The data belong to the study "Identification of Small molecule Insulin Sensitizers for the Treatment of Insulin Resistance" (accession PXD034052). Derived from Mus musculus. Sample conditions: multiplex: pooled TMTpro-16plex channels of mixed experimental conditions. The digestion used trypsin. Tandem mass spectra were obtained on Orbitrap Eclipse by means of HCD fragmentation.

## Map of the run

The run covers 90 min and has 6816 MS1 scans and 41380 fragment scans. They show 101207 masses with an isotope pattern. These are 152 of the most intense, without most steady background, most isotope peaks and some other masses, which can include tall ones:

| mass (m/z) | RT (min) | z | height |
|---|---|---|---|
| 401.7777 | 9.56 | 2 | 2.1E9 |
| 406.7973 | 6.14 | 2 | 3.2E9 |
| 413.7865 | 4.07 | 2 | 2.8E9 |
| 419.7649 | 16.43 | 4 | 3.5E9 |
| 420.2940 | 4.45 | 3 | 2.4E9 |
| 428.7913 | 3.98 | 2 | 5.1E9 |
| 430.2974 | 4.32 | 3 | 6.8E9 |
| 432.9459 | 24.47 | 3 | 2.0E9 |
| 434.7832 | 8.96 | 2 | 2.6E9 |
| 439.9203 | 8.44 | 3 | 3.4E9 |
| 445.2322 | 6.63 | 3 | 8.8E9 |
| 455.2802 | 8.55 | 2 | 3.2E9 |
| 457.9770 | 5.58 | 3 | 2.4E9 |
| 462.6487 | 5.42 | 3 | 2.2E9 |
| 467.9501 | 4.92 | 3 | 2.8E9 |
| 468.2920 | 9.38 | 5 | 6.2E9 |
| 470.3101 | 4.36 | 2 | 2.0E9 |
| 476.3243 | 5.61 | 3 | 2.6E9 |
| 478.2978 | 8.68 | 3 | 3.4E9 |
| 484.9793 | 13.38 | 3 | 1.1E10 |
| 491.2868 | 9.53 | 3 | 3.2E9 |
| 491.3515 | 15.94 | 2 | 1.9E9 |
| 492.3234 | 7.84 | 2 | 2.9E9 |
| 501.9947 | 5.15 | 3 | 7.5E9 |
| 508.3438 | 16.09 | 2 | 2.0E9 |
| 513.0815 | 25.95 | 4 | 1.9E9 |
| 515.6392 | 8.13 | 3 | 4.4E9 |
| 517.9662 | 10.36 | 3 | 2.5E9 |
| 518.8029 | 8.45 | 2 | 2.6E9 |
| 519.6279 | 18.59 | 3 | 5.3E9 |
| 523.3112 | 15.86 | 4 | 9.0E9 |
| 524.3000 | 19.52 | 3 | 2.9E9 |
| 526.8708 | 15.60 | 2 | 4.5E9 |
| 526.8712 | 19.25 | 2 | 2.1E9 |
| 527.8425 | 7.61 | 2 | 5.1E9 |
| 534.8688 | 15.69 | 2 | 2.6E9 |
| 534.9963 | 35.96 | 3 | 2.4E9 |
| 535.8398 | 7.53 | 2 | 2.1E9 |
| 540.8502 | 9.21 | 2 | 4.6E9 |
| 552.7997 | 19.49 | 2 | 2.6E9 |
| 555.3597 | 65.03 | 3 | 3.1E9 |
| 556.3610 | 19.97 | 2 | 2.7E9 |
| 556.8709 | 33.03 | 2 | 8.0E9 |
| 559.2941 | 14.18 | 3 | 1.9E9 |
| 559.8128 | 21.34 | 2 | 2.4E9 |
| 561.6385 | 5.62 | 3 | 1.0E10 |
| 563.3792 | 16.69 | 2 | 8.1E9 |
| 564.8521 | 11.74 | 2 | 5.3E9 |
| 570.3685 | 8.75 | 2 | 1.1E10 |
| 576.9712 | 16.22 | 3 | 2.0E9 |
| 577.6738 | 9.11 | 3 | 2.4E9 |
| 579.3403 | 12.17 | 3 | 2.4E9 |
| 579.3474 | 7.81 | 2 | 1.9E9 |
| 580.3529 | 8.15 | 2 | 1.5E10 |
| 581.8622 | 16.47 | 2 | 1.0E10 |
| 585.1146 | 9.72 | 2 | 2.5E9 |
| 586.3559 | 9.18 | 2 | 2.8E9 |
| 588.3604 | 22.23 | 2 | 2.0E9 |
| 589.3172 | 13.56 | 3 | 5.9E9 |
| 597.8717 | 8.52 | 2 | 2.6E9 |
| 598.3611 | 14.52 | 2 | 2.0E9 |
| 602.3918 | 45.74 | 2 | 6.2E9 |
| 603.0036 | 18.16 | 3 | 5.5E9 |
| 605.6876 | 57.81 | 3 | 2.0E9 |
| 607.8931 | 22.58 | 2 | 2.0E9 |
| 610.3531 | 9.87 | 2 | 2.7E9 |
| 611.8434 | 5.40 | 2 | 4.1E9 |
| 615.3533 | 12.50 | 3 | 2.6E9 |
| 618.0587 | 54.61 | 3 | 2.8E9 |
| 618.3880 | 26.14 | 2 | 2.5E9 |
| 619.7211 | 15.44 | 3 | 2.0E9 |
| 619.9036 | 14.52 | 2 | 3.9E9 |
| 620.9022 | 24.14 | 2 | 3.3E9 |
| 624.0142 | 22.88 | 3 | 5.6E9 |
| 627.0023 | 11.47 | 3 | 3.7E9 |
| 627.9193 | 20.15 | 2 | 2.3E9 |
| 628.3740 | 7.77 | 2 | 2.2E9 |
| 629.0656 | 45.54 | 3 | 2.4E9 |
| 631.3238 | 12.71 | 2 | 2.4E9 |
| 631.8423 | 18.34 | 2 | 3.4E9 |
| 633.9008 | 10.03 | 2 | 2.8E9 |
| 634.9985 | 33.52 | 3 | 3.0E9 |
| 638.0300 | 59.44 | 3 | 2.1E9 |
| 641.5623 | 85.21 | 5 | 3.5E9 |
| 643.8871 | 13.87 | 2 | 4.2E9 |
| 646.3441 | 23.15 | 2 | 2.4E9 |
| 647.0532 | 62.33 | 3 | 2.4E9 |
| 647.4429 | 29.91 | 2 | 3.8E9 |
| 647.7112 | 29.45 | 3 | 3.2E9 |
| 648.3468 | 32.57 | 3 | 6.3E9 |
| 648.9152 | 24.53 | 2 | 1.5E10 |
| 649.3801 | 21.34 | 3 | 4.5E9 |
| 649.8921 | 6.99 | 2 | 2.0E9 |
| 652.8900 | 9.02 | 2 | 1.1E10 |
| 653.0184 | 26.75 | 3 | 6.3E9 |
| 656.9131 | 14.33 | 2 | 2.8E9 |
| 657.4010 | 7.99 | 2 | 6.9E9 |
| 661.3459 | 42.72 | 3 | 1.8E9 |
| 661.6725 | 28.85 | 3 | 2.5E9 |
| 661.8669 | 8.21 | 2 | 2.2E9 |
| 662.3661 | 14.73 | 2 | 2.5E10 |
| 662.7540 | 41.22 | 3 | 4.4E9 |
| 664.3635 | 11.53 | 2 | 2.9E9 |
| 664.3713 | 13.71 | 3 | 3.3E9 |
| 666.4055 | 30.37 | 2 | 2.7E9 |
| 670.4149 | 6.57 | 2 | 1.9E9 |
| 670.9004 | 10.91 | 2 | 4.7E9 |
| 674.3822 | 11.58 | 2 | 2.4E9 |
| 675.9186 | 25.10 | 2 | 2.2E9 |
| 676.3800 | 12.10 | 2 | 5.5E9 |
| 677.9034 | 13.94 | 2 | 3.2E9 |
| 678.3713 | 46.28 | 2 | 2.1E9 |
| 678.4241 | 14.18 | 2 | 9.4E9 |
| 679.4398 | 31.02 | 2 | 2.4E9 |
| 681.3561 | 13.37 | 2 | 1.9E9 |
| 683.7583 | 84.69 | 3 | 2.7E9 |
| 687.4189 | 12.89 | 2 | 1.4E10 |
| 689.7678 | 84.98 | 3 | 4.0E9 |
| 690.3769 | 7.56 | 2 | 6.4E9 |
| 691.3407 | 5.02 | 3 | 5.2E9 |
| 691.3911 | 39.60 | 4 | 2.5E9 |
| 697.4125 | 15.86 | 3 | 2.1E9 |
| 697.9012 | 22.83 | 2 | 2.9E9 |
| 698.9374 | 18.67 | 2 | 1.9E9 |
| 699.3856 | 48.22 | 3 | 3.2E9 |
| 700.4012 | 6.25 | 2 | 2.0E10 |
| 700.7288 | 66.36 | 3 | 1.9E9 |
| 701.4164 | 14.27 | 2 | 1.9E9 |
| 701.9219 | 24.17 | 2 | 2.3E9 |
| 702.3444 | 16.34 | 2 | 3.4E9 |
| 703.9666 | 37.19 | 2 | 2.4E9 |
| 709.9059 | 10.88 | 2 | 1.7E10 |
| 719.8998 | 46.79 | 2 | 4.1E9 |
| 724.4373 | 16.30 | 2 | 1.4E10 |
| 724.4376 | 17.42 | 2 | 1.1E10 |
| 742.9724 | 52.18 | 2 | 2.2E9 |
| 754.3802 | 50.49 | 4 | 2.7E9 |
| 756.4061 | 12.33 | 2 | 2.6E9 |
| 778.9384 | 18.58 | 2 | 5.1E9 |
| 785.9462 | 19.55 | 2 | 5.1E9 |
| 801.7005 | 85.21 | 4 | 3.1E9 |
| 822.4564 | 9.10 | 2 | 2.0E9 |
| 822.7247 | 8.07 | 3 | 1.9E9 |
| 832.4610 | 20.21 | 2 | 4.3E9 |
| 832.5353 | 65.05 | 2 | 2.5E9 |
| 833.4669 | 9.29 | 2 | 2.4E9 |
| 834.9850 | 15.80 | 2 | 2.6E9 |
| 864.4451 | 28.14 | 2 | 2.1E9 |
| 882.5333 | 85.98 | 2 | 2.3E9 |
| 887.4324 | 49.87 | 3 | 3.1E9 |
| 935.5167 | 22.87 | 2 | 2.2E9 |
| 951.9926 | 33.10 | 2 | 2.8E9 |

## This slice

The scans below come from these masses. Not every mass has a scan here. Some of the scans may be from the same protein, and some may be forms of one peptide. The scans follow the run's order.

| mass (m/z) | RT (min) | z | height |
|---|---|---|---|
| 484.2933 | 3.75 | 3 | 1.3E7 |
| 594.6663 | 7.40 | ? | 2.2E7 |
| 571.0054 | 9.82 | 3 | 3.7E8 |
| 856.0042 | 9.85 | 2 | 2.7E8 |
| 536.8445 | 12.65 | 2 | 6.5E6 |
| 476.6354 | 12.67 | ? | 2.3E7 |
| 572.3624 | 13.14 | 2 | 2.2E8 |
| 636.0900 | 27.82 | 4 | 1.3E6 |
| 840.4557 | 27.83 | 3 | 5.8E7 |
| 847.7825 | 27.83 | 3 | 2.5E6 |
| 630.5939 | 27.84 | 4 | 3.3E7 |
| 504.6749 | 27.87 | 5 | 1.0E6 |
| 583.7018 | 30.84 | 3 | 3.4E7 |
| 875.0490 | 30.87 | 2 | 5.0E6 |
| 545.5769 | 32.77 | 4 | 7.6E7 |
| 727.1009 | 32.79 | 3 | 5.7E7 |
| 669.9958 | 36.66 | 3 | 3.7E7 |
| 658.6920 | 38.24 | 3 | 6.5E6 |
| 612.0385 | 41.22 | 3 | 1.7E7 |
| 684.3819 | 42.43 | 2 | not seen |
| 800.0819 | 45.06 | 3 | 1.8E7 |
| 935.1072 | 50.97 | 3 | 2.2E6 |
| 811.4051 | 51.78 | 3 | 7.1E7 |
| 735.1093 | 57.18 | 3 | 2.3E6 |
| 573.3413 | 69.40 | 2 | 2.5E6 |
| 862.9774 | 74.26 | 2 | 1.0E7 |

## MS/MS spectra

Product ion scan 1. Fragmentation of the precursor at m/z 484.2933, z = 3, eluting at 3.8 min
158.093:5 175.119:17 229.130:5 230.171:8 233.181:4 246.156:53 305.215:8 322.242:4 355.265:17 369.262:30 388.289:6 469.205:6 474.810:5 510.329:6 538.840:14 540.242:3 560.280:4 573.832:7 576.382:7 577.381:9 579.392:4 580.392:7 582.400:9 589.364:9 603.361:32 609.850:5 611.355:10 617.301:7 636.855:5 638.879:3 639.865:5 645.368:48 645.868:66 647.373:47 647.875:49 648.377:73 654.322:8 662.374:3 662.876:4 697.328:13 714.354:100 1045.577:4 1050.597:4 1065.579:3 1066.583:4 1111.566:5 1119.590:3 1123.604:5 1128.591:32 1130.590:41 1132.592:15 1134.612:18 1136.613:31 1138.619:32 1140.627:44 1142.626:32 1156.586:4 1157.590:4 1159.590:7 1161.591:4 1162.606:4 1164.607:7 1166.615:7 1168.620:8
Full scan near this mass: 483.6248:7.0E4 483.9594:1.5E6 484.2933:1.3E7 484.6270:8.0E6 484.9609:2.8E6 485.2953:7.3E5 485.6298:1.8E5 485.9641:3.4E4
Top candidate: [+304.2071]-K[+304.2071]PGGAGEAR
P(correct): 99%
Not ruled out: n/a
Protein: 1-acyl-sn-glycerol-3-phosphate acyltransferase alpha (Agpat1, O35083)
Assigned peaks: 175.119 (y1) | 246.156 (y2) | 560.280 (y6) | 617.301 (y7) | 714.354 (y8) | 369.262 (b1 2+) | 474.810 (b4 2+) | 510.329 (b5 2+) | 538.840 (b6 2+) | 603.361 (b7 2+) | 638.879 (b8 2+) | 158.093 (y1-NH3) | 229.130 (y2-NH3) | 697.328 (y8-NH3) | 469.205 (int(PGGAGE)) | 305.215 (whole tag)

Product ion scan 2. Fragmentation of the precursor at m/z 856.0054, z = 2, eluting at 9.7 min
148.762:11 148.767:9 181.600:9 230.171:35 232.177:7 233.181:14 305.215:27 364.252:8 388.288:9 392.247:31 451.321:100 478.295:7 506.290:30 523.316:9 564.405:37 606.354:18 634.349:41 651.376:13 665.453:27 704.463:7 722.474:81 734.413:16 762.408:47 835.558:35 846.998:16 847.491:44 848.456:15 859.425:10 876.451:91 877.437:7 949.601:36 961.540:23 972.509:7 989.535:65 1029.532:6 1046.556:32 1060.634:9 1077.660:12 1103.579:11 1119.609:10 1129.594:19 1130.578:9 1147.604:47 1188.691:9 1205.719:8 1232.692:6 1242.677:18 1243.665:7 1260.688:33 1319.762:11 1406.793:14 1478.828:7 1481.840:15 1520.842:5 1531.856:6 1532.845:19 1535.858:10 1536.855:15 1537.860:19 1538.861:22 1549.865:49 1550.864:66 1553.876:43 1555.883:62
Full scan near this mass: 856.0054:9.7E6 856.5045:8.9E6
Top candidate: [+304.2071]-SNQQNLGTIK[+304.2071]
P(correct): 99%
Not ruled out: n/a
Protein: Ribonucleoside-diphosphate reductase large subunit (Rrm1, P07742)
Assigned peaks: 451.321 (y1) | 564.405 (y2) | 665.453 (y3) | 722.474 (y4) | 835.558 (y5) | 949.601 (y6) | 1077.660 (y7) | 1205.719 (y8) | 1319.762 (y9) | 392.247 (b1) | 506.290 (b2) | 634.349 (b3) | 762.408 (b4) | 876.451 (b5) | 989.535 (b6) | 1046.556 (b7) | 1147.604 (b8) | 1260.688 (b9) | 704.463 (y4-H2O) | 1060.634 (y7-NH3) | 1188.691 (y8-NH3) | 651.376 (y9-H2O 2+) | 859.425 (b5-NH3) | 972.509 (b6-NH3) | 1029.532 (b7-NH3) | 1129.594 (b8-H2O) | 1130.578 (b8-NH3) | 1242.677 (b9-H2O) | 1243.665 (b9-NH3) | 364.252 (a1) | 478.295 (a2) | 606.354 (a3) | 734.413 (a4) | 848.456 (a5) | 961.540 (a6) | 1119.609 (a8) | 1232.692 (a9) | 846.998 (precursor-H2O 2+) | 847.491 (precursor-NH3 2+) | 305.215 (whole tag)

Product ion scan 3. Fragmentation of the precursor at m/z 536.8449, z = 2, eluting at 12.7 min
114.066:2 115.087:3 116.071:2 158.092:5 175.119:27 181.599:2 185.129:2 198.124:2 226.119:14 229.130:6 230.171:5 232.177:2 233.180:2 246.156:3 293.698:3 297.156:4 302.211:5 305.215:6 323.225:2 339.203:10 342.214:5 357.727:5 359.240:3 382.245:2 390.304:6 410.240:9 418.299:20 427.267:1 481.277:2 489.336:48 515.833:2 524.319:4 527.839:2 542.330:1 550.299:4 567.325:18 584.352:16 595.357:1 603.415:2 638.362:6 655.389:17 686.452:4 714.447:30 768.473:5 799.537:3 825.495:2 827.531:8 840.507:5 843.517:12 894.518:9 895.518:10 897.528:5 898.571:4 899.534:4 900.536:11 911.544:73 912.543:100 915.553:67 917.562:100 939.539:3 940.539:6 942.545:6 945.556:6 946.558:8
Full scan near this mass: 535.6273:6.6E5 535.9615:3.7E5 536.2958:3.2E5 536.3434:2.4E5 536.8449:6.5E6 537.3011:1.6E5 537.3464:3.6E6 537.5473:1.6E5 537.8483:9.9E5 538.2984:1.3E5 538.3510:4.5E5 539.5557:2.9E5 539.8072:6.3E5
Top candidate: [+304.2071]-LAPQLAR
P(correct): 98%
Not ruled out: n/a
Protein: Sepiapterin reductase (Spr, Q64105) (or a close relative)
Assigned peaks: 175.119 (y1) | 246.156 (y2) | 359.240 (y3) | 584.352 (y5) | 655.389 (y6) | 418.299 (b1) | 489.336 (b2) | 714.447 (b4) | 827.531 (b5) | 898.571 (b6) | 158.092 (y1-NH3) | 229.130 (y2-NH3) | 342.214 (y3-NH3) | 567.325 (y5-NH3) | 638.362 (y6-NH3) | 390.304 (a1) | 686.452 (a4) | 799.537 (a5) | 527.839 (precursor-H2O 2+) | 297.156 (int(APQ)) | 339.203 (int(PQL)) | 410.240 (int(APQL)) | 305.215 (whole tag)

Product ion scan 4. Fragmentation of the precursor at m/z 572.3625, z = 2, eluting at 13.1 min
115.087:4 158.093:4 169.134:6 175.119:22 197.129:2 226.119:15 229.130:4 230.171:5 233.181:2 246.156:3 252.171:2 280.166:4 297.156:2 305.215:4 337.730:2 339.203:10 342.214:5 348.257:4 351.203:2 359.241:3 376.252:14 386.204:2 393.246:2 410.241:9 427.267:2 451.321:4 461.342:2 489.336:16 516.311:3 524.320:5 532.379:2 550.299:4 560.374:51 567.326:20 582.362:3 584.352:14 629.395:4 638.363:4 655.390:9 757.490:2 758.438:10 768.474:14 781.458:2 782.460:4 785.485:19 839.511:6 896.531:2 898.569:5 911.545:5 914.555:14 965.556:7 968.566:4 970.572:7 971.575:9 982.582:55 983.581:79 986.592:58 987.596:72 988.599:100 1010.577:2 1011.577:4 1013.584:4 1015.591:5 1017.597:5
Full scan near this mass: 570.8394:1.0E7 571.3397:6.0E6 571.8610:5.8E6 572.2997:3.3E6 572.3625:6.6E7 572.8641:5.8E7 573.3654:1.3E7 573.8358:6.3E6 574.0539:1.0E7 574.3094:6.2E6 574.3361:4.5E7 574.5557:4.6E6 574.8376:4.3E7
Relative to scan 3, the neutral mass is about 71.04 Da heavier. Shared peaks include that scan's y1, y2, y3, y5 and y6. Moved by the same mass: scan 3's b1 to 489.336 (b2 here), b2 to 560.374 (b3 here), b4 to 785.485 (b5 here), b5 to 898.569 (b6 here).
Top candidate: [+304.2071]-ALAPQLAR
P(correct): 98%
Not ruled out: n/a
Protein: Sepiapterin reductase (Spr, Q64105)
Assigned peaks: 175.119 (y1) | 246.156 (y2) | 359.241 (y3) | 584.352 (y5) | 655.390 (y6) | 768.474 (y7) | 376.252 (b1) | 489.336 (b2) | 560.374 (b3) | 785.485 (b5) | 898.569 (b6) | 158.093 (y1-NH3) | 229.130 (y2-NH3) | 342.214 (y3-NH3) | 567.326 (y5-NH3) | 638.363 (y6-NH3) | 348.257 (a1) | 461.342 (a2) | 532.379 (a3) | 757.490 (a5) | 297.156 (int(APQ)) | 339.203 (int(PQL)) | 410.241 (int(LAPQ)) | 305.215 (whole tag)

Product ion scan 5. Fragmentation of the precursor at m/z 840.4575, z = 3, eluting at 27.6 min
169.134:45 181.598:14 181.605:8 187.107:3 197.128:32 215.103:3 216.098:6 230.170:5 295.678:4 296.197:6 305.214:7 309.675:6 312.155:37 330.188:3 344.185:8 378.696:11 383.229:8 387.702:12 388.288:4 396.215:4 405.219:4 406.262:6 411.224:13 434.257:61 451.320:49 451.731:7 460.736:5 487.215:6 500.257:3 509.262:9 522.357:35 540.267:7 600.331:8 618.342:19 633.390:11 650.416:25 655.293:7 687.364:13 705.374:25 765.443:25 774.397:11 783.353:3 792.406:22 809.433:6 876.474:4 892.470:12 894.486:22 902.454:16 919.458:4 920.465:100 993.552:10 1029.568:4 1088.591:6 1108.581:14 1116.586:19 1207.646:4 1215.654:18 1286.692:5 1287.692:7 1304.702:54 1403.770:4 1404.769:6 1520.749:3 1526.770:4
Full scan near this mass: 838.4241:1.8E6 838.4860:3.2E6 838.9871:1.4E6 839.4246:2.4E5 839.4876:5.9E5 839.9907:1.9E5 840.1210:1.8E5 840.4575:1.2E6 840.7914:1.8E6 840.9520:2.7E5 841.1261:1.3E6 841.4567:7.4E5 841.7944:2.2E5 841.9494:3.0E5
Top candidate: [+304.2071]-EPSSSQPVVPVDVEDQAK[+304.2071]
P(correct): 99%
Not ruled out: n/a
Protein: Pre-B-cell leukemia transcription factor-interacting protein 1 (Pbxip1, Q3TVI8)
Assigned peaks: 451.320 (y1) | 522.357 (y2) | 650.416 (y3) | 765.443 (y4) | 383.229 (y4 2+) | 894.486 (y5) | 993.552 (y6) | 1108.581 (y7) | 1207.646 (y8) | 1304.702 (y9) | 1403.770 (y10) | 434.257 (b1) | 618.342 (b3) | 705.374 (b4) | 792.406 (b5) | 920.465 (b6) | 1116.586 (b8) | 1215.654 (b9) | 633.390 (y3-NH3) | 876.474 (y5-H2O) | 1286.692 (y9-H2O) | 600.331 (b3-H2O) | 687.364 (b4-H2O) | 774.397 (b5-H2O) | 902.454 (b6-H2O) | 406.262 (a1) | 892.470 (a6) | 1088.591 (a8) | 169.134 (int(PV-CO)) | 187.107 (int(VD-CO)) | 197.128 (int(PV)) | 215.103 (int(VD)) | 216.098 (int(SQ)) | 296.197 (int(PVV)) | 312.155 (int(PVD)) | 411.224 (int(VPVD)) | 487.215 (int(PSSSQ)) | 540.267 (int(PVDVE)) | 655.293 (int(PVDVED)) | 305.214 (whole tag) | 1287.692 (y9-H2O isotope) | 1404.769 (y10 isotope)

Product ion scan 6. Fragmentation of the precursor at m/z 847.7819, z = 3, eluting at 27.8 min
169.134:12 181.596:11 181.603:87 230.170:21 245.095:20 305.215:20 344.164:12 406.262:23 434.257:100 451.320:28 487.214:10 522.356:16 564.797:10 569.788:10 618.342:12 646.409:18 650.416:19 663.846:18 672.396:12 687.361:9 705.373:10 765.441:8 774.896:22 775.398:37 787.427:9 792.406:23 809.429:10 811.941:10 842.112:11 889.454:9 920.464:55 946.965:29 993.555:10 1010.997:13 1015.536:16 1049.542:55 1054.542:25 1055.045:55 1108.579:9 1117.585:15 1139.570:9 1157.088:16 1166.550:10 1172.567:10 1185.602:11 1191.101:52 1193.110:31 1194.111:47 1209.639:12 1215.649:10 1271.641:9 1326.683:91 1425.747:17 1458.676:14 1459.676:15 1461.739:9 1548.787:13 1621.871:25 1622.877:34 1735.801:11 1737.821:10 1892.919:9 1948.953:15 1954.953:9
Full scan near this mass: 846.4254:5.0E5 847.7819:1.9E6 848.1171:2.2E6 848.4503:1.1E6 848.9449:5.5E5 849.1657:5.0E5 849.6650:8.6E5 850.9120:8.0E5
Relative to scan 5, this peptide measures about 21.97 Da heavier. Recurring here: that scan's b5, b6, b9, y1, y2, y3, y4 and y6. Shifted by that mass: scan 5's y9 to 1326.683, y10 to 1425.747.
Top candidate: [+304.2071]-EPSSSQPVVPVDVEDQAK[+304.2071] plus a sodium ion in place of a proton (+21.982 Da), site not determined
P(correct): 90%
Not ruled out: n/a
Protein: Pre-B-cell leukemia transcription factor-interacting protein 1 (Pbxip1, Q3TVI8)
Assigned peaks: 451.320 (y1) | 522.356 (y2) | 650.416 (y3) | 765.441 (y4) | 993.555 (y6) | 1326.683 (y9) | 663.846 (y9 2+) | 1425.747 (y10) | 1621.871 (y12) | 1054.542 (y17 2+) | 434.257 (b1) | 618.342 (b3) | 705.373 (b4) | 792.406 (b5) | 920.464 (b6) | 1215.649 (b9) | 1548.787 (b12) | 687.361 (b4-H2O) | 406.262 (a1) | 842.112 (precursor-NH3 3+) | 487.214 (int(PSSSQ)) | 305.215 (whole tag) | 1055.045 (y17 2+ isotope) | 1622.877 (y12 isotope)

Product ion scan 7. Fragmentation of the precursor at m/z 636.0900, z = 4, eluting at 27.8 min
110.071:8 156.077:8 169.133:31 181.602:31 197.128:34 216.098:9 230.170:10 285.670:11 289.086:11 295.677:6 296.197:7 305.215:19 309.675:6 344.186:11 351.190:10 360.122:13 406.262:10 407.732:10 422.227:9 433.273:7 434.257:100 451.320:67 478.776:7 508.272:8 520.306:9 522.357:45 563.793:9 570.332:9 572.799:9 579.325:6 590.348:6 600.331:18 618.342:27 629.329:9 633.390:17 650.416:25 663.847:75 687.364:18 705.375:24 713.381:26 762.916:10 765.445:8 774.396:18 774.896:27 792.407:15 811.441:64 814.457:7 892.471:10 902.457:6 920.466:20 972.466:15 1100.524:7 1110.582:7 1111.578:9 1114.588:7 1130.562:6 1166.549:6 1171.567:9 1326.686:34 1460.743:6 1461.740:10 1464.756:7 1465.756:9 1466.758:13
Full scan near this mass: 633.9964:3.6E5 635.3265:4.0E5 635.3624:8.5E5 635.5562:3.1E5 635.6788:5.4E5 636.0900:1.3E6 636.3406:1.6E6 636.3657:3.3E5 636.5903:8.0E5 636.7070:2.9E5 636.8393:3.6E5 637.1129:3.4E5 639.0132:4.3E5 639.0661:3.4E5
Same neutral mass as scan 6, at another charge and at about the same time. A modification may sit on another residue here, which would move the fragments between the two sites. The peaks in common include scan 6's b5, b6, y1, y2, y3, y4, y9 and y9 2+.
Top candidate: [+304.2071]-EPSSSQPVVPVDVEDQAK[+304.2071] with a sodium ion in place of a proton (+21.982 Da); the site is not settled
P(correct): 90%
Not ruled out: n/a
Protein: Pre-B-cell leukemia transcription factor-interacting protein 1 (Pbxip1, Q3TVI8)
Assigned peaks: 451.320 (y1) | 522.357 (y2) | 650.416 (y3) | 765.445 (y4) | 508.272 (y6 2+) | 1130.562 (y7) | 1326.686 (y9) | 663.847 (y9 2+) | 713.381 (y10 2+) | 762.916 (y11 2+) | 811.441 (y12 2+) | 434.257 (b1) | 618.342 (b3) | 705.375 (b4) | 792.407 (b5) | 920.466 (b6) | 633.390 (y3-NH3) | 600.331 (b3-H2O) | 687.364 (b4-H2O) | 774.396 (b5-H2O) | 902.457 (b6-H2O) | 406.262 (a1) | 590.348 (a3) | 892.471 (a6) | 169.133 (int(PV-CO)) | 197.128 (int(PV)) | 216.098 (int(SQ)) | 296.197 (int(PVV)) | 305.215 (whole tag)

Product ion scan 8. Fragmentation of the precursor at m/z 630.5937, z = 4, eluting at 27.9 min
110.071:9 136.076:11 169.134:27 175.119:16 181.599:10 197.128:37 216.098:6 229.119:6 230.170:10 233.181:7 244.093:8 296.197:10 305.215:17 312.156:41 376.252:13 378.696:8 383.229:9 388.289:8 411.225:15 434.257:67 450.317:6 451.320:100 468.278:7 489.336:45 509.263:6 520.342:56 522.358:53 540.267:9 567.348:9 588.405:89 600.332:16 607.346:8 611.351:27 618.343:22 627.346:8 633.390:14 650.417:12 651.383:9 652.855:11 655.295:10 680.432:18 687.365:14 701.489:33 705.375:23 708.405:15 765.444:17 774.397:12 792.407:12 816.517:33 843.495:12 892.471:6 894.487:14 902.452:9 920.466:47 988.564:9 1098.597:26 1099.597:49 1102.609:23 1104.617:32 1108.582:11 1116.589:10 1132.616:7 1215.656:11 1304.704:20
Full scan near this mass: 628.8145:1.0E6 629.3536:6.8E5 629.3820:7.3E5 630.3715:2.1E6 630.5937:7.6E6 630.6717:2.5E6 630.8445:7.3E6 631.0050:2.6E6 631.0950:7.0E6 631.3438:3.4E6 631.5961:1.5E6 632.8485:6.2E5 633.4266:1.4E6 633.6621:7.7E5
The same neutral mass as scan 5, at another charge and at about the same time. The peaks in common include scan 5's y1, y2, y3, y4, y4 2+, y5, y7 and y9.
Top candidate: [+304.2071]-EPSSSQPVVPVDVEDQAK[+304.2071]
P(correct): 99%
Not ruled out: n/a
Protein: Pre-B-cell leukemia transcription factor-interacting protein 1 (Pbxip1, Q3TVI8)
Assigned peaks: 451.320 (y1) | 522.358 (y2) | 650.417 (y3) | 765.444 (y4) | 383.229 (y4 2+) | 894.487 (y5) | 1108.582 (y7) | 1304.704 (y9) | 652.855 (y9 2+) | 434.257 (b1) | 618.343 (b3) | 705.375 (b4) | 792.407 (b5) | 920.466 (b6) | 1116.589 (b8) | 1215.656 (b9) | 633.390 (y3-NH3) | 600.332 (b3-H2O) | 687.365 (b4-H2O) | 774.397 (b5-H2O) | 902.452 (b6-H2O) | 892.471 (a6) | 296.197 (int(PVV)) | 312.156 (int(PVD)) | 411.225 (int(VPVD)) | 540.267 (int(PVDVE)) | 607.346 (int(PVVPVD)) | 655.295 (int(PVDVED)) | 305.215 (whole tag)

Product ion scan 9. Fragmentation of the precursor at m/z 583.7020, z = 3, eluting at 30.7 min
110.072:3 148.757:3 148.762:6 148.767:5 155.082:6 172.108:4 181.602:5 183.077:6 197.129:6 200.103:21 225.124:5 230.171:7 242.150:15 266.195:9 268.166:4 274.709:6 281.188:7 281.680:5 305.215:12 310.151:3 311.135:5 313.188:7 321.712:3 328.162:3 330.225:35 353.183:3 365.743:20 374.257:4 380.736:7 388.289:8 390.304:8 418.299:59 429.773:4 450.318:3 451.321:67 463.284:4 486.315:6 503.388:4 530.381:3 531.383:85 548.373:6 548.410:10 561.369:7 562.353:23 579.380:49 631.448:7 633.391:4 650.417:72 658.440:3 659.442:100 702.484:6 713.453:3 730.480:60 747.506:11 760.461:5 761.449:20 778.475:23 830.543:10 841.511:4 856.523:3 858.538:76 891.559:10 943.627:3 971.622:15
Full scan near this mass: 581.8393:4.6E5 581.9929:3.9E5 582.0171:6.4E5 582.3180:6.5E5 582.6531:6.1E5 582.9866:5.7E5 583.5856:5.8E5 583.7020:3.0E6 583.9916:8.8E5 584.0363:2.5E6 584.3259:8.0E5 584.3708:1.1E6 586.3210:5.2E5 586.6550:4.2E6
Top candidate: [+304.2071]-LLQAQLQAQK[+304.2071]
P(correct): 99%
Not ruled out: n/a
Protein: Pre-B-cell leukemia transcription factor-interacting protein 1 (Pbxip1, Q3TVI8)
Assigned peaks: 451.321 (y1) | 579.380 (y2) | 650.417 (y3) | 778.475 (y4) | 891.559 (y5) | 418.299 (b1) | 531.383 (b2) | 659.442 (b3) | 730.480 (b4) | 858.538 (b5) | 971.622 (b6) | 561.369 (y2-H2O) | 562.353 (y2-NH3) | 281.680 (y2-NH3 2+) | 633.391 (y3-NH3) | 760.461 (y4-H2O) | 761.449 (y4-NH3) | 713.453 (b4-NH3) | 841.511 (b5-NH3) | 390.304 (a1) | 503.388 (a2) | 631.448 (a3) | 702.484 (a4) | 830.543 (a5) | 943.627 (a6) | 172.108 (int(QA-CO)) | 200.103 (int(QA)) | 242.150 (int(LQ)) | 313.188 (int(LQA)) | 328.162 (int(QAQ)) | 305.215 (whole tag)

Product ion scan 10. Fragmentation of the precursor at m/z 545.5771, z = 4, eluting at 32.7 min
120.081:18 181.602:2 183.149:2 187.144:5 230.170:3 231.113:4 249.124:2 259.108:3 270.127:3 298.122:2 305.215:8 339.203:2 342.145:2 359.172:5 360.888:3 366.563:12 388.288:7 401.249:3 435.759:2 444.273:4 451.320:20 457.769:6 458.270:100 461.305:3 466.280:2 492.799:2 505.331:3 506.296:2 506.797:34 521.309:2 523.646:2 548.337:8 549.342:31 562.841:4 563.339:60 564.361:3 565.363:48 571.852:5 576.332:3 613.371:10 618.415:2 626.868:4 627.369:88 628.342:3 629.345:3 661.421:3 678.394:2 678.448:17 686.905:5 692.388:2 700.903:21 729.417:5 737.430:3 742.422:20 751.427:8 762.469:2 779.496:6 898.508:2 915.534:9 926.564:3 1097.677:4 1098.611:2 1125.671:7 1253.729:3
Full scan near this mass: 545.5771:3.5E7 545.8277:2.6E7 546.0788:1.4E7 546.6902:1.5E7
Top candidate: [+304.2071]-TRPAANPIQFTLNK[+304.2071]
P(correct): 99%
Not ruled out: n/a
Protein: Ribonucleoside-diphosphate reductase large subunit (Rrm1, P07742)
Assigned peaks: 451.320 (y1) | 565.363 (y2) | 678.448 (y3) | 779.496 (y4) | 926.564 (y5) | 401.249 (b5 2+) | 915.534 (b6) | 458.270 (b6 2+) | 506.797 (b7 2+) | 1125.671 (b8) | 563.339 (b8 2+) | 1253.729 (b9) | 627.369 (b9 2+) | 700.903 (b10 2+) | 751.427 (b11 2+) | 548.337 (y2-NH3) | 661.421 (y3-NH3) | 762.469 (y4-NH3) | 898.508 (b6-NH3) | 692.388 (b10-NH3 2+) | 742.422 (b11-H2O 2+) | 1097.677 (a8) | 231.113 (int(FT-H2O)) | 249.124 (int(FT)) | 339.203 (int(PIQ)) | 120.081 (imm F) | 305.215 (whole tag)

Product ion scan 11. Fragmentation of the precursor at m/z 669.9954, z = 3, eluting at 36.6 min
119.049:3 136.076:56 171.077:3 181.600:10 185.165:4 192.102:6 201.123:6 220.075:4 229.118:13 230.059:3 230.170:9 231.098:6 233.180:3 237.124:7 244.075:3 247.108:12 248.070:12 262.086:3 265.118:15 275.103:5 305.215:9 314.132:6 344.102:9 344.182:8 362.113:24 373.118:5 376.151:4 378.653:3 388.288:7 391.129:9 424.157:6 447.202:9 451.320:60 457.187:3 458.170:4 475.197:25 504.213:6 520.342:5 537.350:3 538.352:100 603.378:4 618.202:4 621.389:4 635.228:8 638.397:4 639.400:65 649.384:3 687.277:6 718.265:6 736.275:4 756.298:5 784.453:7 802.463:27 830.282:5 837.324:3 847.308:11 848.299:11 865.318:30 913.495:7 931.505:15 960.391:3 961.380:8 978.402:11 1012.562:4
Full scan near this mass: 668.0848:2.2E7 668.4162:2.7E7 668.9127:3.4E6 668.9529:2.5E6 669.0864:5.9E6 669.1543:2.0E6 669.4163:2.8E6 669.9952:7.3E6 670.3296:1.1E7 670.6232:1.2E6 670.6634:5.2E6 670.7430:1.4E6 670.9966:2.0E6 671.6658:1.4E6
Top candidate: C[+57.0215]SNLC[+57.0215]TEIVEYTSK[+304.2071]
P(correct): 99%
Not ruled out: n/a
Protein: Ribonucleoside-diphosphate reductase large subunit (Rrm1, P07742)
Assigned peaks: 451.320 (y1) | 538.352 (y2) | 639.400 (y3) | 802.463 (y4) | 931.505 (y5) | 248.070 (b2) | 362.113 (b3) | 475.197 (b4) | 635.228 (b5) | 736.275 (b6) | 865.318 (b7) | 978.402 (b8) | 520.342 (y2-H2O) | 621.389 (y3-H2O) | 784.453 (y4-H2O) | 913.495 (y5-H2O) | 1012.562 (y6-H2O) | 230.059 (b2-H2O) | 344.102 (b3-H2O) | 457.187 (b4-H2O) | 458.170 (b4-NH3) | 618.202 (b5-NH3) | 718.265 (b6-H2O) | 847.308 (b7-H2O) | 848.299 (b7-NH3) | 960.391 (b8-H2O) | 961.380 (b8-NH3) | 220.075 (a2) | 447.202 (a4) | 837.324 (a7) | 201.123 (int(VE-CO)) | 229.118 (int(VE)) | 231.098 (int(TE)) | 237.124 (int(YT-CO)) | 244.075 (int(C[+57.0215]T-H2O)) | 247.108 (int(YT-H2O)) | 262.086 (int(C[+57.0215]T)) | 265.118 (int(YT)) | 344.182 (int(TEI)) | 373.118 (int(C[+57.0215]TE-H2O)) | 391.129 (int(C[+57.0215]TE)) | 504.213 (int(LC[+57.0215]TE)) | 136.076 (imm Y) | 305.215 (whole tag)

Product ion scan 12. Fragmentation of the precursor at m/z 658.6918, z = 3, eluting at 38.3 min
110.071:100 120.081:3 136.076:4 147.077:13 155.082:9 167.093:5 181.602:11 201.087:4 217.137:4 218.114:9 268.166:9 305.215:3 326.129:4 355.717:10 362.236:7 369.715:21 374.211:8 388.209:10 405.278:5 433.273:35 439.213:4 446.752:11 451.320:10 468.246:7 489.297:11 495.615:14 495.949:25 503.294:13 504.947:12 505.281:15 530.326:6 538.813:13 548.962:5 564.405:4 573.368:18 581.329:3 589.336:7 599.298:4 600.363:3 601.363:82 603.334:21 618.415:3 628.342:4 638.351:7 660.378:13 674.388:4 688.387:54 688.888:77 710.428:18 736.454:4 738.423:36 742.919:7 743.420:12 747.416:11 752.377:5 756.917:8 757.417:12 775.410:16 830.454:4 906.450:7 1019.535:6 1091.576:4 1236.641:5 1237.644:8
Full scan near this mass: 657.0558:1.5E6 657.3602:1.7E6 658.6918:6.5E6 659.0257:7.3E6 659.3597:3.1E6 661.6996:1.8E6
Top candidate: [+304.2071]-GAPAHPGLAELGHMLAQ
P(correct): 99%
Not ruled out: n/a
Protein: Pre-B-cell leukemia transcription factor-interacting protein 1 (Pbxip1, Q3TVI8)
Assigned peaks: 147.077 (y1) | 218.114 (y2) | 599.298 (y5) | 1236.641 (y12) | 362.236 (b1) | 433.273 (b2) | 530.326 (b3) | 601.363 (b4) | 738.423 (b5) | 369.715 (b5 2+) | 446.752 (b7 2+) | 503.294 (b8 2+) | 538.813 (b9 2+) | 603.334 (b10 2+) | 688.387 (b12 2+) | 756.917 (b13 2+) | 201.087 (y2-NH3) | 752.377 (y7-NH3) | 405.278 (a2) | 573.368 (a4) | 710.428 (a5) | 155.082 (int(PG)) | 268.166 (int(PGL)) | 326.129 (int(GHM)) | 439.213 (int(LGHM)) | 468.246 (int(PGLAE)) | 581.329 (int(PGLAEL)) | 110.071 (imm H) | 305.215 (whole tag) | 688.888 (b12 2+ isotope) | 757.417 (b13 2+ isotope)

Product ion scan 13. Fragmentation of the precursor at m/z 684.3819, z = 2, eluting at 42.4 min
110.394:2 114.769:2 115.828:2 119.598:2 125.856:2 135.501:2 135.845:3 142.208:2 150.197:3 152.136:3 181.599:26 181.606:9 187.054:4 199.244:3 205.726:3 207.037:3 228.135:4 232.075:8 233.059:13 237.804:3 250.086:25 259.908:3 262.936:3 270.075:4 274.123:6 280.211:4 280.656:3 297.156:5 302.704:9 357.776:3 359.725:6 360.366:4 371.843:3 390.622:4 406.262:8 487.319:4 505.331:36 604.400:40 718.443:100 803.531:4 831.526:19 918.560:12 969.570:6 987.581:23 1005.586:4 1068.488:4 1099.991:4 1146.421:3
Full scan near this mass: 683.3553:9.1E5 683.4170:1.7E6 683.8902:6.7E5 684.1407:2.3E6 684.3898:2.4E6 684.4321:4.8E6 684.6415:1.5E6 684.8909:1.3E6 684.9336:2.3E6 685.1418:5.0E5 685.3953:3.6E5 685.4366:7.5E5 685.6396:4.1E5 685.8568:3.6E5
Top candidate: [+304.2071]-TVVNISSLC[+57.0215]A
P(correct): 99%
Not ruled out: n/a
Protein: Sepiapterin reductase (Spr, Q64105)
Assigned peaks: 250.086 (y2) | 406.262 (b1) | 505.331 (b2) | 604.400 (b3) | 718.443 (b4) | 831.526 (b5) | 918.560 (b6) | 1005.586 (b7) | 232.075 (y2-H2O) | 487.319 (b2-H2O) | 987.581 (b7-H2O) | 803.531 (a5) | 228.135 (int(NI)) | 274.123 (int(LC[+57.0215]))

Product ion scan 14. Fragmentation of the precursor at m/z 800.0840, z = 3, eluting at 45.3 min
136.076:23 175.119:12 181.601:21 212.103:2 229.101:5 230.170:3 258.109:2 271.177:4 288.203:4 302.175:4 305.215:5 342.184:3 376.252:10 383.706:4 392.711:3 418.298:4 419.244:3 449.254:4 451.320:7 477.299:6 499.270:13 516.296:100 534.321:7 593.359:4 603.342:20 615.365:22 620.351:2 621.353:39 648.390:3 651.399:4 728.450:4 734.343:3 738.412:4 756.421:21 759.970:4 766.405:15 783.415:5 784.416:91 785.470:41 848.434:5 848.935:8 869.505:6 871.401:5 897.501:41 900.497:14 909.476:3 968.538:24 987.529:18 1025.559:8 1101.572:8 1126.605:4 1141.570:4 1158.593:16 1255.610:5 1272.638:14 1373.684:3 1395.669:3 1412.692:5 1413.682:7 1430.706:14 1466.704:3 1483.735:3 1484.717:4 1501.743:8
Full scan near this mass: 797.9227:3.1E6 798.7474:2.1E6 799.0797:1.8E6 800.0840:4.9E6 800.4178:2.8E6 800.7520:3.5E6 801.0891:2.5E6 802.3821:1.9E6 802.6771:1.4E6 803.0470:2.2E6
Top candidate: [+304.2071]-ATGSYIAGTNGNSN[+0.9840]GLVPMLR
P(correct): 99%
Not ruled out: n/a
Protein: Ribonucleoside-diphosphate reductase large subunit (Rrm1, P07742)
Assigned peaks: 175.119 (y1) | 288.203 (y2) | 419.244 (y3) | 516.296 (y4) | 615.365 (y5) | 728.450 (y6) | 785.470 (y7) | 900.497 (y8) | 987.529 (y9) | 1101.572 (y10) | 1158.593 (y11) | 1272.638 (y12) | 1373.684 (y13) | 1430.706 (y14) | 1501.743 (y15) | 376.252 (b1) | 477.299 (b2) | 534.321 (b3) | 621.353 (b4) | 784.416 (b5) | 897.501 (b6) | 968.538 (b7) | 1025.559 (b8) | 1126.605 (b9) | 271.177 (y2-NH3) | 499.270 (y4-NH3) | 1141.570 (y11-NH3) | 1255.610 (y12-NH3) | 1412.692 (y14-H2O) | 1413.682 (y14-NH3) | 1483.735 (y15-H2O) | 1484.717 (y15-NH3) | 603.342 (b4-H2O) | 766.405 (b5-H2O) | 593.359 (a4) | 756.421 (a5) | 869.505 (a6) | 229.101 (int(PM)) | 342.184 (int(PML)) | 136.076 (imm Y) | 305.215 (whole tag)

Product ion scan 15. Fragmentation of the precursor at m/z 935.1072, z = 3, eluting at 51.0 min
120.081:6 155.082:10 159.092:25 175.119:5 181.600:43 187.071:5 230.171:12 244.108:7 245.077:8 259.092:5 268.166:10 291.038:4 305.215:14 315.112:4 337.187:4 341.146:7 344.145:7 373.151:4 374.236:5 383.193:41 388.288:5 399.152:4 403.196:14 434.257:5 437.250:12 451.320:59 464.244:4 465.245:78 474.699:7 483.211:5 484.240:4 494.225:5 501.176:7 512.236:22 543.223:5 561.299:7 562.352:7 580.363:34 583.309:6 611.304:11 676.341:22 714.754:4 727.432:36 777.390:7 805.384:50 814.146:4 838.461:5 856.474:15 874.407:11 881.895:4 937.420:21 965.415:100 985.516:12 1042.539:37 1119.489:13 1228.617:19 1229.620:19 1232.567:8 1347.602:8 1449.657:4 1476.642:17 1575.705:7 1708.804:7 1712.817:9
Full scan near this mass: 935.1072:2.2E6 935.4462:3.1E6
Top candidate: [+304.2071]-C[+57.0215]PNEC[+57.0215]PGLDEVWGEEFEK[+304.2071]
P(correct): 90%
Not ruled out: n/a
Protein: Ribonucleoside-diphosphate reductase large subunit (Rrm1, P07742)
Assigned peaks: 451.320 (y1) | 580.363 (y2) | 727.432 (y3) | 856.474 (y4) | 985.516 (y5) | 1042.539 (y6) | 1228.617 (y7) | 465.245 (b1) | 676.341 (b3) | 805.384 (b4) | 965.415 (b5) | 1119.489 (b7) | 1232.567 (b8) | 1347.602 (b9) | 1476.642 (b10) | 1575.705 (b11) | 562.352 (y2-H2O) | 838.461 (y4-H2O) | 437.250 (a1) | 777.390 (a4) | 937.420 (a5) | 155.082 (int(PG)) | 187.071 (int(GE)) | 244.108 (int(WG)) | 245.077 (int(DE)) | 259.092 (int(EE)) | 268.166 (int(PGL)) | 315.112 (int(C[+57.0215]PG)) | 341.146 (int(PNE)) | 344.145 (int(DEV)) | 373.151 (int(WGE)) | 383.193 (int(PGLD)) | 501.176 (int(PNEC[+57.0215])) | 512.236 (int(PGLDE)) | 611.304 (int(PGLDEV)) | 120.081 (imm F) | 159.092 (imm W) | 305.215 (whole tag) | 1229.620 (y7 isotope)

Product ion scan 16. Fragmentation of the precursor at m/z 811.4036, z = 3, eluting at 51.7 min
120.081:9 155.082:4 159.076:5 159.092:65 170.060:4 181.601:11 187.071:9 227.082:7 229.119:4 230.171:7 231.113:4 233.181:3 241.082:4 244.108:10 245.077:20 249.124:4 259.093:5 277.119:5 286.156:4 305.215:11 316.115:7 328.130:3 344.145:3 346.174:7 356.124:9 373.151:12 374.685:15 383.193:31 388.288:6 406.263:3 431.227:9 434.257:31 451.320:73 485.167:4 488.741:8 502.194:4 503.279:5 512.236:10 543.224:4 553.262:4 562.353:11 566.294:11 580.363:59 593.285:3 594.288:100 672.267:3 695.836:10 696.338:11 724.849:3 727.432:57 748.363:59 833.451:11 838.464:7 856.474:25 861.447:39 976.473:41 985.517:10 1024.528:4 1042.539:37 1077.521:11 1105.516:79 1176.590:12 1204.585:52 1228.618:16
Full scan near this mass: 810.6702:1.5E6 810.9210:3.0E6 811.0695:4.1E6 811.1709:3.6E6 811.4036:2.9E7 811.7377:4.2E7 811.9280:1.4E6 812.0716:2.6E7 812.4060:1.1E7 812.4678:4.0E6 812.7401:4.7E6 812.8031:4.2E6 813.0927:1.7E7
Compared with scan 15, this peptide measures about 371.11 Da lighter. Shared peaks include that scan's y1, y2, y3, y4, y5, y6 and y7. Moved by the same mass: scan 15's b7 to 748.363 (b4 here), b8 to 861.447 (b5 here), b9 to 976.473 (b6 here), b10 to 1105.516 (b7 here), b11 to 1204.585 (b8 here).
Top candidate: [+304.2071]-EC[+57.0215]PGLDEVWGEEFEK[+304.2071]
P(correct): 99%
Not ruled out: n/a
Protein: Ribonucleoside-diphosphate reductase large subunit (Rrm1, P07742)
Assigned peaks: 451.320 (y1) | 580.363 (y2) | 727.432 (y3) | 856.474 (y4) | 985.517 (y5) | 1042.539 (y6) | 1228.618 (y7) | 434.257 (b1) | 594.288 (b2) | 748.363 (b4) | 861.447 (b5) | 976.473 (b6) | 1105.516 (b7) | 1204.585 (b8) | 562.353 (y2-H2O) | 838.464 (y4-H2O) | 1024.528 (y6-H2O) | 406.263 (a1) | 566.294 (a2) | 833.451 (a5) | 1077.521 (a7) | 1176.590 (a8) | 155.082 (int(PG)) | 159.076 (int(GE-CO)) | 187.071 (int(GE)) | 229.119 (int(LD)) | 241.082 (int(EE-H2O)) | 244.108 (int(WG)) | 245.077 (int(DE)) | 249.124 (int(EF-CO)) | 259.093 (int(EE)) | 277.119 (int(EF)) | 286.156 (int(VW)) | 316.115 (int(GEE)) | 344.145 (int(DEV)) | 373.151 (int(WGE)) | 383.193 (int(PGLD)) | 502.194 (int(WGEE)) | 512.236 (int(PGLDE)) | 120.081 (imm F) | 159.092 (imm W) | 305.215 (whole tag)

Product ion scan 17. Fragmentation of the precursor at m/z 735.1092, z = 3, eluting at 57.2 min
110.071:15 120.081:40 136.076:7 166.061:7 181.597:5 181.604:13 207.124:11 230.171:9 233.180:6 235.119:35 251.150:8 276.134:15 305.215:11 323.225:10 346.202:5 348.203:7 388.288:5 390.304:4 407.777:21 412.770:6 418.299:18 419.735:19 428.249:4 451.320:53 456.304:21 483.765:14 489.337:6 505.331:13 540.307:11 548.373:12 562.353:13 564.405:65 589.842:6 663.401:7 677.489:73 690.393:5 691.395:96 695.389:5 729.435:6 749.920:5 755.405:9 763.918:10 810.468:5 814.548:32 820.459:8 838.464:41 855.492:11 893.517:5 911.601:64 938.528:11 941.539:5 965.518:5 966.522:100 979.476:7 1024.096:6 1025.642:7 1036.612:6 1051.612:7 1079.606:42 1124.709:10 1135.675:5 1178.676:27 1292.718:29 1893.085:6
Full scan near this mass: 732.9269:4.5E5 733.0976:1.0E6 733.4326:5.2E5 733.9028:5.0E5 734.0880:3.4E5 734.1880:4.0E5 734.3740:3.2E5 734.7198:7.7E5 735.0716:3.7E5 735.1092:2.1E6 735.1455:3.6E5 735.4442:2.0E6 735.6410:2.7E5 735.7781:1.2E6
Top candidate: [+304.2071]-LSGEFQIVNPHLLK[+304.2071]
P(correct): 99%
Not ruled out: n/a
Protein: Ribonucleoside-diphosphate reductase large subunit (Rrm1, P07742)
Assigned peaks: 451.320 (y1) | 564.405 (y2) | 677.489 (y3) | 814.548 (y4) | 407.777 (y4 2+) | 911.601 (y5) | 456.304 (y5 2+) | 1025.642 (y6) | 1124.709 (y7) | 893.517 (y13 2+) | 418.299 (b1) | 505.331 (b2) | 562.353 (b3) | 691.395 (b4) | 838.464 (b5) | 966.522 (b6) | 1079.606 (b7) | 1178.676 (b8) | 1292.718 (b9) | 763.918 (b11 2+) | 820.459 (b12 2+) | 755.405 (b11-NH3 2+) | 390.304 (a1) | 663.401 (a4) | 810.468 (a5) | 938.528 (a6) | 1051.612 (a7) | 729.435 (precursor-NH3 3+) | 207.124 (int(PH-CO)) | 235.119 (int(PH)) | 251.150 (int(HL)) | 276.134 (int(FQ)) | 348.203 (int(PHL)) | 110.071 (imm H) | 120.081 (imm F) | 305.215 (whole tag)

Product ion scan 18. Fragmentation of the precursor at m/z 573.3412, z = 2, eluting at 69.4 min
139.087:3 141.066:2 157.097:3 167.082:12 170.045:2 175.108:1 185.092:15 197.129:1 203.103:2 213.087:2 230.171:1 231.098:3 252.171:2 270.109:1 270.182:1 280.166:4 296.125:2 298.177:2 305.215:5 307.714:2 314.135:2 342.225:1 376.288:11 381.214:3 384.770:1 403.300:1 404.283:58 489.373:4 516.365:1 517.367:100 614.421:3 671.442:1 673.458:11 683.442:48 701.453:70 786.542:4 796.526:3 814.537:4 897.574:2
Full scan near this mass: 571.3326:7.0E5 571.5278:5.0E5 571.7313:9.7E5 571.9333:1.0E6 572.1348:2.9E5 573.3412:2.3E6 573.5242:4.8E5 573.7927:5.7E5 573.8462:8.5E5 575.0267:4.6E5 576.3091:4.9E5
Top candidate: [+304.2071]-VLPPVSTE
P(correct): 90%
Not ruled out: n/a
Protein: 1-acyl-sn-glycerol-3-phosphate acyltransferase alpha (Agpat1, O35083)
Assigned peaks: 404.283 (b1) | 517.367 (b2) | 614.421 (b3) | 897.574 (b6) | 231.098 (y2-H2O) | 376.288 (a1) | 489.373 (a2) | 197.129 (int(PV)) | 381.214 (int(PPVS)) | 305.215 (whole tag)

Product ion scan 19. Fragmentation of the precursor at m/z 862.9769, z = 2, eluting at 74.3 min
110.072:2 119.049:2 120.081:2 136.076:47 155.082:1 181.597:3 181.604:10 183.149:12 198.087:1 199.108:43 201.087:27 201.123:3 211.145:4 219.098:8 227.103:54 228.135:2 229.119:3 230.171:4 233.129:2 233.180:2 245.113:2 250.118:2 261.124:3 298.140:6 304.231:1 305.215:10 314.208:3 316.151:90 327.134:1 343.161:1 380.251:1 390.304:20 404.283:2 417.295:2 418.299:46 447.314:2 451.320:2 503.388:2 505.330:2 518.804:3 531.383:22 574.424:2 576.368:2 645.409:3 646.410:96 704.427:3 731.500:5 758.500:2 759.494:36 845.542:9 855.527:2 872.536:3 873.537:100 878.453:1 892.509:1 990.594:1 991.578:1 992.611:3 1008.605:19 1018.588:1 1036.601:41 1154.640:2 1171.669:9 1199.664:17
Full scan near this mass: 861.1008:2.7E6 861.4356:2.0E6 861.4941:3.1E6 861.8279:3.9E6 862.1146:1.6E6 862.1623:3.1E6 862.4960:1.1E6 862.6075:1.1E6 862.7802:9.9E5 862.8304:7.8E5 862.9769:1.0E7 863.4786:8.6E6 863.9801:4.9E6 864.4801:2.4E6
Top candidate: [+304.2071]-IIDINYYPIPEA
P(correct): 99%
Not ruled out: n/a
Protein: Ribonucleoside-diphosphate reductase large subunit (Rrm1, P07742)
Assigned peaks: 219.098 (y2) | 316.151 (y3) | 418.299 (b1) | 531.383 (b2) | 646.410 (b3) | 759.494 (b4) | 873.537 (b5) | 1036.601 (b6) | 1199.664 (b7) | 201.087 (y2-H2O) | 298.140 (y3-H2O) | 855.527 (b5-H2O) | 1018.588 (b6-H2O) | 390.304 (a1) | 503.388 (a2) | 731.500 (a4) | 845.542 (a5) | 1008.605 (a6) | 1171.669 (a7) | 183.149 (int(PI-CO)) | 199.108 (int(PE-CO)) | 201.123 (int(ID-CO)) | 211.145 (int(PI)) | 227.103 (int(PE)) | 228.135 (int(IN)) | 229.119 (int(ID)) | 233.129 (int(YP-CO)) | 261.124 (int(YP)) | 327.134 (int(YY)) | 343.161 (int(DIN)) | 136.076 (imm Y) | 305.215 (whole tag)

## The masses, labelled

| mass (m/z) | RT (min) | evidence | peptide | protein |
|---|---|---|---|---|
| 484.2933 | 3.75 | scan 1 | [+304.2071]-K[+304.2071]PGGAGEAR | Agpat1 |
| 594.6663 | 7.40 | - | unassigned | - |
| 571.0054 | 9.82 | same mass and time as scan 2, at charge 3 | [+304.2071]-SNQQNLGTIK[+304.2071] | Rrm1 |
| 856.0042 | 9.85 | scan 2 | [+304.2071]-SNQQNLGTIK[+304.2071] | Rrm1 |
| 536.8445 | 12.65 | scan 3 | [+304.2071]-LAPQLAR | Spr (or a close relative) |
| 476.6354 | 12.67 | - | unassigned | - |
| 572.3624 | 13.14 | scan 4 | [+304.2071]-ALAPQLAR | Spr |
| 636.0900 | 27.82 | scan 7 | [+304.2071]-EPSSSQPVVPVDVEDQAK[+304.2071], carrying a sodium ion in place of a proton (+21.982 Da) at an undetermined site | Pbxip1 |
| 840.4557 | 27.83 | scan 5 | [+304.2071]-EPSSSQPVVPVDVEDQAK[+304.2071] | Pbxip1 |
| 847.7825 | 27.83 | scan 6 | [+304.2071]-EPSSSQPVVPVDVEDQAK[+304.2071] and a sodium ion in place of a proton (+21.982 Da), position not fixed by the fragments | Pbxip1 |
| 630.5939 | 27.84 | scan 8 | [+304.2071]-EPSSSQPVVPVDVEDQAK[+304.2071] | Pbxip1 |
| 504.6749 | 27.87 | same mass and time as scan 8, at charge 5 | [+304.2071]-EPSSSQPVVPVDVEDQAK[+304.2071] | Pbxip1 |
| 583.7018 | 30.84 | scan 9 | [+304.2071]-LLQAQLQAQK[+304.2071] | Pbxip1 |
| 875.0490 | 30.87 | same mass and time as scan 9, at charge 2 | [+304.2071]-LLQAQLQAQK[+304.2071] | Pbxip1 |
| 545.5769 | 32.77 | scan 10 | [+304.2071]-TRPAANPIQFTLNK[+304.2071] | Rrm1 |
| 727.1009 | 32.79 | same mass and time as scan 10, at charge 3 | [+304.2071]-TRPAANPIQFTLNK[+304.2071] | Rrm1 |
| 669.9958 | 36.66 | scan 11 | C[+57.0215]SNLC[+57.0215]TEIVEYTSK[+304.2071] | Rrm1 |
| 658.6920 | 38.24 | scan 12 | [+304.2071]-GAPAHPGLAELGHMLAQ | Pbxip1 |
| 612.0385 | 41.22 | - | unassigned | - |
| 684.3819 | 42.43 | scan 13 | [+304.2071]-TVVNISSLC[+57.0215]A | Spr |
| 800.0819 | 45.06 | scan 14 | [+304.2071]-ATGSYIAGTNGNSN[+0.9840]GLVPMLR | Rrm1 |
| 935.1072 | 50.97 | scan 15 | [+304.2071]-C[+57.0215]PNEC[+57.0215]PGLDEVWGEEFEK[+304.2071] | Rrm1 |
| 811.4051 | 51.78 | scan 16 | [+304.2071]-EC[+57.0215]PGLDEVWGEEFEK[+304.2071] | Rrm1 |
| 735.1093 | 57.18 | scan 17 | [+304.2071]-LSGEFQIVNPHLLK[+304.2071] | Rrm1 |
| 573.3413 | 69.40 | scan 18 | [+304.2071]-VLPPVSTE | Agpat1 |
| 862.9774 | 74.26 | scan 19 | [+304.2071]-IIDINYYPIPEA | Rrm1 |

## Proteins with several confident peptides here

- Scans 1 and 18: 2 peptides of 1-acyl-sn-glycerol-3-phosphate acyltransferase alpha (Agpat1, O35083). These scans cover residues 231-238 and 276-284 of its 285 residues.
- Scans 2, 10, 11, 14, 15, 16, 17 and 19: 8 peptides of Ribonucleoside-diphosphate reductase large subunit (Rrm1, P07742). These scans cover residues 257-277, 352-369, 415-438, 480-491, 630-643 and 741-754 of its 792 residues.
- Scans 3, 4 and 13: 3 peptides of Sepiapterin reductase (Spr, Q64105). These scans cover residues 23-30 and 152-161 of its 261 residues. 1 of the peptides could also come from a close relative.
- Scans 5, 6, 7, 8, 9 and 12: 3 peptides of Pre-B-cell leukemia transcription factor-interacting protein 1 (Pbxip1, Q3TVI8). These scans cover residues 162-179, 284-293 and 422-438 of its 727 residues.